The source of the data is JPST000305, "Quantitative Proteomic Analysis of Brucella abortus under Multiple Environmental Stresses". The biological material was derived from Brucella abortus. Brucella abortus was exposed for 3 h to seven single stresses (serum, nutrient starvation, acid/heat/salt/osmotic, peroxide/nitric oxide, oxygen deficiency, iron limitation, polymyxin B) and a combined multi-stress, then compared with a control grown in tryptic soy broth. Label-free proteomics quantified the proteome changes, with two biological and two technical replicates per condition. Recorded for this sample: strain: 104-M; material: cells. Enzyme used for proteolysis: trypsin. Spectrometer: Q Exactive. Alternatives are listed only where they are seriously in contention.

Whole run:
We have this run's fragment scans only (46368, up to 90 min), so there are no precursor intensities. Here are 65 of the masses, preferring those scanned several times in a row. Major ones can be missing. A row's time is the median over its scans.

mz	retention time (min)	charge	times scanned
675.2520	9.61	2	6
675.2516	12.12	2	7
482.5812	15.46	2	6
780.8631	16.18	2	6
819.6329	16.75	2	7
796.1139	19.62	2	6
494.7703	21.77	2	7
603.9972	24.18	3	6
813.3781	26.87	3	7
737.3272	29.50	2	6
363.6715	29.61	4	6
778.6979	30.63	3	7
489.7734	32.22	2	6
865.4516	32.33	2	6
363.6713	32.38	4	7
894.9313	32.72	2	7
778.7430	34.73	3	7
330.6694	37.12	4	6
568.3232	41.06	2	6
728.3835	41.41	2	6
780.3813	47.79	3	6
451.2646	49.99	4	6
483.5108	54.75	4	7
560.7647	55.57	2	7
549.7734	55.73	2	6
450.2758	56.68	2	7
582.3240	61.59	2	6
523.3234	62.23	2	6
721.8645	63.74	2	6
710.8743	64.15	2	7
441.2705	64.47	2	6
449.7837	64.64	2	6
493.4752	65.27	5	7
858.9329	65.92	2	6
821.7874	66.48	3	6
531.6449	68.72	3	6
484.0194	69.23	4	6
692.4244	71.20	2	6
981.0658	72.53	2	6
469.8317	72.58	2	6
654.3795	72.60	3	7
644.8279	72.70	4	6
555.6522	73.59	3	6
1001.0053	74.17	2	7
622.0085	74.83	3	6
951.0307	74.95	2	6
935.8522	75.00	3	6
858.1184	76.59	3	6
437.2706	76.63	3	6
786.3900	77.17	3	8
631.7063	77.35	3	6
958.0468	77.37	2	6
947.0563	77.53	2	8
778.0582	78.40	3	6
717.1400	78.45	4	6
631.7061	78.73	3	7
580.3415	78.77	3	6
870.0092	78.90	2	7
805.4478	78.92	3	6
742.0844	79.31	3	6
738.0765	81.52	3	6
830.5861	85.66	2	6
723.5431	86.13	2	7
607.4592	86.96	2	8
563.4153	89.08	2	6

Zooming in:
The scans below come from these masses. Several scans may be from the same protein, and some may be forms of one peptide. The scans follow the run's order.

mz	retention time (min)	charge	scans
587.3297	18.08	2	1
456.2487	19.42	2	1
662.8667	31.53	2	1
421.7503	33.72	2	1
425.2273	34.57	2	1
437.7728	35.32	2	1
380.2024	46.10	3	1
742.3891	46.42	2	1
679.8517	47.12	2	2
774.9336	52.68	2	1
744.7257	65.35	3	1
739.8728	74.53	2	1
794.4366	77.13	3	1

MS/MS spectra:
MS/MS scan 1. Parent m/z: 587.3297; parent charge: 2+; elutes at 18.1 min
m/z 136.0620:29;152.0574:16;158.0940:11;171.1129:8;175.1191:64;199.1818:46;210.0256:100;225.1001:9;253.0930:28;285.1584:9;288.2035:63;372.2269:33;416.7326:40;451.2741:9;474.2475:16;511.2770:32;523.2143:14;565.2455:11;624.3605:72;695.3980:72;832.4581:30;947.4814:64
Best hit: LIDHALAQHR
Assignment confidence: 99%
Competing matches: -
Peak labels: 175.1191 y1, 511.2770 y4, 624.3605 y5, 695.3980 y6, 832.4581 y7, 416.7326 y7++, 947.4814 y8, 474.2475 y8++, 158.0940 y1-NH3, 199.1818 a2, 225.1001 int(DH-CO), 253.0930 int(DH)

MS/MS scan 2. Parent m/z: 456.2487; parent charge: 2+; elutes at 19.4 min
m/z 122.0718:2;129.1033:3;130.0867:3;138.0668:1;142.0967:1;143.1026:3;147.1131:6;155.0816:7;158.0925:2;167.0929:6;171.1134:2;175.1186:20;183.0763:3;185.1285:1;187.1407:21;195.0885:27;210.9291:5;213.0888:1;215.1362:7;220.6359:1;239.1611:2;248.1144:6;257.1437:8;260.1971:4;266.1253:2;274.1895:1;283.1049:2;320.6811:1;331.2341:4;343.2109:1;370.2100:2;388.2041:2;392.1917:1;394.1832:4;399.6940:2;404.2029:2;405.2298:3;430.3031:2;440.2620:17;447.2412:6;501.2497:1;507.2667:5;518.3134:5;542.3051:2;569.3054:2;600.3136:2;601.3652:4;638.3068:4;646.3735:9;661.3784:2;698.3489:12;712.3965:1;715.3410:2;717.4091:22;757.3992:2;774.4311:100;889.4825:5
Best hit: HGAQLMVR
Assignment confidence: 99%
Competing matches: -
Peak labels: 175.1186 y1, 274.1895 y2, 405.2298 y3, 518.3134 y4, 646.3735 y5, 717.4091 y6, 774.4311 y7, 195.0885 b2, 266.1253 b3, 394.1832 b4, 507.2667 b5, 638.3068 b6, 158.0925 y1-NH3, 388.2041 y3-NH3, 757.3992 y7-NH3, 248.1144 b3-H2O, 167.0929 a2, 447.2412 prec-H2O++, 370.2100 int(GAQL)

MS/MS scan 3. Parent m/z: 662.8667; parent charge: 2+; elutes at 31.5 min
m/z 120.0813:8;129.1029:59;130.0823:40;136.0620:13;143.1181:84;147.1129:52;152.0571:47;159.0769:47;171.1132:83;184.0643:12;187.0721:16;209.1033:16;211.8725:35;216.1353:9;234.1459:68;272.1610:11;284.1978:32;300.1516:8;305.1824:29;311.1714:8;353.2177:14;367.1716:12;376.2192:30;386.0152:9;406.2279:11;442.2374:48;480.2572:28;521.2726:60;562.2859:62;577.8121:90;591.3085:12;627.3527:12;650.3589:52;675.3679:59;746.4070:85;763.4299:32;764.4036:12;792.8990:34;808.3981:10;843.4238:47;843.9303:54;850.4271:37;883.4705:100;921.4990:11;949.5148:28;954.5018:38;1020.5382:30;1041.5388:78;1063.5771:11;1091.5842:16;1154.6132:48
Best hit: AVLSAHAIGEAASK
Assignment confidence: 99%
Competing matches: -
Peak labels: 147.1129 y1, 234.1459 y2, 305.1824 y3, 376.2192 y4, 562.2859 y6, 675.3679 y7, 746.4070 y8, 883.4705 y9, 442.2374 y9++, 954.5018 y10, 1041.5388 y11, 521.2726 y11++, 1154.6132 y12, 577.8121 y12++, 627.3527 y13++, 171.1132 b2, 284.1978 b3, 650.3589 b7, 949.5148 b10, 1020.5382 b11, 1091.5842 b12, 129.1029 y1-H2O, 216.1353 y2-H2O, 353.2177 b4-H2O, 143.1181 a2, 159.0769 int(SA), 187.0721 int(GE), 209.1033 int(AH), 272.1610 int(LSA), 367.1716 int(SAHA)

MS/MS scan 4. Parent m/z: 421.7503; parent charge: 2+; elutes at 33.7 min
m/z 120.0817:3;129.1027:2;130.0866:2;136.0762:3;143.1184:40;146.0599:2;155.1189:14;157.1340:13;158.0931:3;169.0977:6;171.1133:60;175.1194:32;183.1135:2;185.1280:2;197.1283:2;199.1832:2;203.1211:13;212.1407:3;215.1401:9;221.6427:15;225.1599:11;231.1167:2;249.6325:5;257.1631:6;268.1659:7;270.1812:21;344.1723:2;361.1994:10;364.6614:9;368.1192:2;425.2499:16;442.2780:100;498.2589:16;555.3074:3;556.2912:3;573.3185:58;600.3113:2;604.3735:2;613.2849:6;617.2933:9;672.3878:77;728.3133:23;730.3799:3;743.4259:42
Best hit: VAVMPAVR
Assignment confidence: 99%
Competing matches: -
Peak labels: 175.1194 y1, 442.2780 y4, 221.6427 y4++, 573.3185 y5, 672.3878 y6, 743.4259 y7, 171.1133 b2, 270.1812 b3, 158.0931 y1-NH3, 257.1631 y2-NH3, 425.2499 y4-NH3, 556.2912 y5-NH3, 143.1184 a2, 169.0977 int(PA), 203.1211 int(VM-CO), 231.1167 int(VM), 268.1659 int(PAV)

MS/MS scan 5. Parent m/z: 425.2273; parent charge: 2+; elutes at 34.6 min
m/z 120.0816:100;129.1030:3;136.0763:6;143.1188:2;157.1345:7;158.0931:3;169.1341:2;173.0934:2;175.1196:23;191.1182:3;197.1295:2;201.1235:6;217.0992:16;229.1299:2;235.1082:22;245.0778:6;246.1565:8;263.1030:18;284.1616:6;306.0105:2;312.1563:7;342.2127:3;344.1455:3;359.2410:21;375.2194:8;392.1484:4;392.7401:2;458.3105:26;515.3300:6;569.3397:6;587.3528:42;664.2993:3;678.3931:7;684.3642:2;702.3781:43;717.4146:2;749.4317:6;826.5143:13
Best hit: FDEVLAR
Assignment confidence: 99%
Competing matches: -
Peak labels: 175.1196 y1, 246.1565 y2, 359.2410 y3, 458.3105 y4, 587.3528 y5, 702.3781 y6, 263.1030 b2, 392.1484 b3, 158.0931 y1-NH3, 229.1299 y2-NH3, 342.2127 y3-NH3, 569.3397 y5-H2O, 684.3642 y6-H2O, 235.1082 a2, 245.0778 int(DE), 344.1455 int(DEV), 120.0816 immonium F

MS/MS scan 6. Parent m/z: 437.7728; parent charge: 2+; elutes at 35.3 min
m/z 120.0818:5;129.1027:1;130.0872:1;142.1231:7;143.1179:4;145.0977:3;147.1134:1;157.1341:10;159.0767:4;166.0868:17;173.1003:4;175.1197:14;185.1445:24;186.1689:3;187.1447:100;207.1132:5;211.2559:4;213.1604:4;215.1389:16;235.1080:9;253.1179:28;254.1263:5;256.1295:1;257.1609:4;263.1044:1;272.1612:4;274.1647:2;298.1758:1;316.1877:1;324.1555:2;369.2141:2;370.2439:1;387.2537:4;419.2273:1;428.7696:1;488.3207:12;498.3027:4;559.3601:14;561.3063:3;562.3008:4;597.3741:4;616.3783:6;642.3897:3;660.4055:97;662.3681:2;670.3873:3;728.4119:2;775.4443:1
Best hit: TITATLVR
Assignment confidence: 98%
Competing matches: -
Peak labels: 175.1197 y1, 488.3207 y4, 559.3601 y5, 660.4055 y6, 215.1389 b2, 316.1877 b3, 257.1609 y2-NH3, 370.2439 y3-NH3, 642.3897 y6-H2O, 298.1758 b3-H2O, 369.2141 b4-H2O, 187.1447 a2, 428.7696 prec-H2O++, 213.1604 int(LV)

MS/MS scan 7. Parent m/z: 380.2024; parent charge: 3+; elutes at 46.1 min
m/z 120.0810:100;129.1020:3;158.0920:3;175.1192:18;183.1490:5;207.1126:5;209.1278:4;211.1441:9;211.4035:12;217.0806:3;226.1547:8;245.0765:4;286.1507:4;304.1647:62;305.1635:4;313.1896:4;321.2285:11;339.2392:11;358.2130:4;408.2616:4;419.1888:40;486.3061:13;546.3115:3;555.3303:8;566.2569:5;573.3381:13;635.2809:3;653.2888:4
Best hit: KPLFSFDER
Assignment confidence: 99%
Competing matches: -
Peak labels: 175.1192 y1, 304.1647 y2, 419.1888 y3, 566.2569 y4, 653.2888 y5, 226.1547 b2, 339.2392 b3, 486.3061 b4, 573.3381 b5, 158.0920 y1-NH3, 286.1507 y2-H2O, 635.2809 y5-H2O, 209.1278 b2-NH3, 321.2285 b3-H2O, 555.3303 b5-H2O, 183.1490 int(PL-CO), 211.1441 int(PL), 217.0806 int(DE-CO), 245.0765 int(DE), 358.2130 int(PLF), 120.0810 immonium F

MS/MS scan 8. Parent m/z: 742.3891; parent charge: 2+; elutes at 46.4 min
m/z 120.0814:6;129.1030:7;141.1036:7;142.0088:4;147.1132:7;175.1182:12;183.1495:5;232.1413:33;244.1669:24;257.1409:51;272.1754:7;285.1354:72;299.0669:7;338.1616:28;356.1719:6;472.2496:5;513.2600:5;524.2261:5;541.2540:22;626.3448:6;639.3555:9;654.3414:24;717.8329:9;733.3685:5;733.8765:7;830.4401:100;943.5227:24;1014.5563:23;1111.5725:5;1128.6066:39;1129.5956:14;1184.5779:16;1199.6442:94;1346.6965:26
Best hit: HFANALPSSVLDGR
Assignment confidence: 99%
Competing matches: -
Peak labels: 175.1182 y1, 232.1413 y2, 830.4401 y8, 943.5227 y9, 1014.5563 y10, 1128.6066 y11, 1199.6442 y12, 1346.6965 y13, 285.1354 b2, 356.1719 b3, 541.2540 b5, 654.3414 b6, 1111.5725 y11-NH3, 338.1616 b3-H2O, 524.2261 b5-NH3, 257.1409 a2, 513.2600 a5, 626.3448 a6, 733.8765 prec-NH3++, 120.0814 immonium F

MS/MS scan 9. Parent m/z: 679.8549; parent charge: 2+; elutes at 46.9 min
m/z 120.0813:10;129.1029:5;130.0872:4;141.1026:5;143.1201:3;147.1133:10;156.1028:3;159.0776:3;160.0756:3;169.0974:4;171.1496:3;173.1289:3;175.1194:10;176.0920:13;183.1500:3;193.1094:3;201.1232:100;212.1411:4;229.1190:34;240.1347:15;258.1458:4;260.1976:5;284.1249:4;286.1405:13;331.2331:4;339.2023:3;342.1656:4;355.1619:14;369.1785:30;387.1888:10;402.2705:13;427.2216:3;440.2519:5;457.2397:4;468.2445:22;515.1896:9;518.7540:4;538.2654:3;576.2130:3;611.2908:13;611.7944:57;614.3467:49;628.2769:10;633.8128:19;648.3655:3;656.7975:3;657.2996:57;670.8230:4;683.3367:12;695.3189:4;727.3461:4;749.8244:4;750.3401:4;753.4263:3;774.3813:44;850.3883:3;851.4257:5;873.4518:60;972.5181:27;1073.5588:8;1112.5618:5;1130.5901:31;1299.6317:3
Best hit: DIGTVVC(cam)PDAAIK
Assignment confidence: 99%
Competing matches: -
Peak labels: 147.1133 y1, 260.1976 y2, 331.2331 y3, 402.2705 y4, 614.3467 y6, 774.3813 y7, 873.4518 y8, 972.5181 y9, 1073.5588 y10, 1130.5901 y11, 229.1190 b2, 286.1405 b3, 387.1888 b4, 129.1029 y1-H2O, 130.0872 y1-NH3, 369.1785 b4-H2O, 468.2445 b5-H2O, 727.3461 b7-H2O, 201.1232 a2, 258.1458 a3, 159.0776 int(GT), 284.1249 int(PDA), 355.1619 int(PDAA)

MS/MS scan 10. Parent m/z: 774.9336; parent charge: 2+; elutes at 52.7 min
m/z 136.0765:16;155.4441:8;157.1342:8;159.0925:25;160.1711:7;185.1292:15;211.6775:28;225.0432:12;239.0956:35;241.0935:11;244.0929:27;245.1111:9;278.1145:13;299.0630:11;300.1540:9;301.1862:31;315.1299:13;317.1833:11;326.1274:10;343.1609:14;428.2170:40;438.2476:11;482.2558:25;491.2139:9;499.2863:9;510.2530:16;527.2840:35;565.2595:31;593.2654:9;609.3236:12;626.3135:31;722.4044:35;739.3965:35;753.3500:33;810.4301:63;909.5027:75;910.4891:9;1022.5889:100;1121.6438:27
Best hit: LADQVIVAIGMHPGK
Assignment confidence: 99%
Competing matches: -
Peak labels: 301.1862 y3, 438.2476 y4, 626.3135 y6, 739.3965 y7, 810.4301 y8, 909.5027 y9, 1022.5889 y10, 1121.6438 y11, 185.1292 b2, 300.1540 b3, 428.2170 b4, 527.2840 b5, 510.2530 b5-NH3, 722.4044 b7-NH3, 157.1342 a2, 499.2863 a5, 244.0929 int(DQ), 315.1299 int(ADQ), 326.1274 int(GMH), 343.1609 int(DQV)

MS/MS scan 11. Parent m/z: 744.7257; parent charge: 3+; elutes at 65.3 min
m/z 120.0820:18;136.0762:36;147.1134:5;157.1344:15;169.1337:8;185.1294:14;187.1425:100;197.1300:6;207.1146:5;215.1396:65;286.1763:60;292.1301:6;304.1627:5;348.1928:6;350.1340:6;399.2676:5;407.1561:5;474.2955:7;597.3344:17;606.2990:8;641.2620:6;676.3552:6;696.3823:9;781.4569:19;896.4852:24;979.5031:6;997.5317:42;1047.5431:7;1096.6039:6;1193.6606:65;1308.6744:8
Best hit: TIAIYAGSFDPVTN(deam)GHIDVLK
Assignment confidence: 99%
Competing matches: -
Peak labels: 147.1134 y1, 474.2955 y4, 781.4569 y7, 896.4852 y8, 997.5317 y9, 1096.6039 y10, 1193.6606 y11, 597.3344 y11++, 1308.6744 y12, 215.1396 b2, 286.1763 b3, 399.2676 b4, 197.1300 b2-H2O, 187.1425 a2, 157.1344 int(IA-CO), 185.1294 int(IA), 292.1301 int(YAG), 348.1928 int(AIY), 350.1340 int(SFD), 407.1561 int(GSFD), 120.0820 immonium F, 136.0762 immonium Y

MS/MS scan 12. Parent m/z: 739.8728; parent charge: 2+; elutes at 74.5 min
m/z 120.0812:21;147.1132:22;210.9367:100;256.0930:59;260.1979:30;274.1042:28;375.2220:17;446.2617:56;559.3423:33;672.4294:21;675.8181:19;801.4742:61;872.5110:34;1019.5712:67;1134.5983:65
Best hit: GDTADFAEILADLK
Assignment confidence: 99%
Competing matches: -
Peak labels: 147.1132 y1, 260.1979 y2, 375.2220 y3, 446.2617 y4, 559.3423 y5, 672.4294 y6, 801.4742 y7, 872.5110 y8, 1019.5712 y9, 1134.5983 y10, 274.1042 b3, 256.0930 b3-H2O, 120.0812 immonium F

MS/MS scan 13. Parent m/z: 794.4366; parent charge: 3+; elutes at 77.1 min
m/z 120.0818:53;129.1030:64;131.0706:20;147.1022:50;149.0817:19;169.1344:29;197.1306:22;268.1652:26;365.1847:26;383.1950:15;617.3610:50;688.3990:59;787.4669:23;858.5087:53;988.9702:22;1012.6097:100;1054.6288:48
Best hit: (pyro)-QIASMGGDIKPFVPVAVAAALNTK
Assignment confidence: 90%
Competing matches: -
Peak labels: 617.3610 y6, 688.3990 y7, 787.4669 y8, 858.5087 y9, 1054.6288 y11, 383.1950 b4, 129.1030 y1-H2O, 365.1847 b4-H2O, 197.1306 a2, 268.1652 a3, 120.0818 immonium F

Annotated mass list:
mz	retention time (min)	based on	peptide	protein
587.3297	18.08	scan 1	LIDHALAQHR	cmk
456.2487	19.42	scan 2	HGAQLMVR	coaD
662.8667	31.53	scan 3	AVLSAHAIGEAASK	cmk
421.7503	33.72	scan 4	VAVMPAVR	cmk
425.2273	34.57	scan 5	FDEVLAR	cmk
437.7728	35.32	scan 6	TITATLVR	coaD
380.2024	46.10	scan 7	KPLFSFDER	coaD
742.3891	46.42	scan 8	HFANALPSSVLDGR	cmk
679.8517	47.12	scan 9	DIGTVVC(cam)PDAAIK	cmk
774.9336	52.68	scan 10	LADQVIVAIGMHPGK	coaD
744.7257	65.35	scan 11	TIAIYAGSFDPVTN(deam)GHIDVLK	coaD
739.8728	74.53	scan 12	GDTADFAEILADLK	cmk
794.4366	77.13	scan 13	(pyro)-QIASMGGDIKPFVPVAVAAALNTK	coaD

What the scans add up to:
- Scans 1, 3, 4, 5, 8, 9 and 12: 7 peptides of Cytidylate kinase (cmk, Q57FY7). These scans cover residues 78-99, 108-134, 149-169 and 209-218 of its 219 residues.
- Scans 2, 6, 7, 10, 11 and 13: 6 peptides of Phosphopantetheine adenylyltransferase (coaD, Q57D42). These scans cover residues 2-22, 27-50, 85-92 and 130-161 of its 164 residues.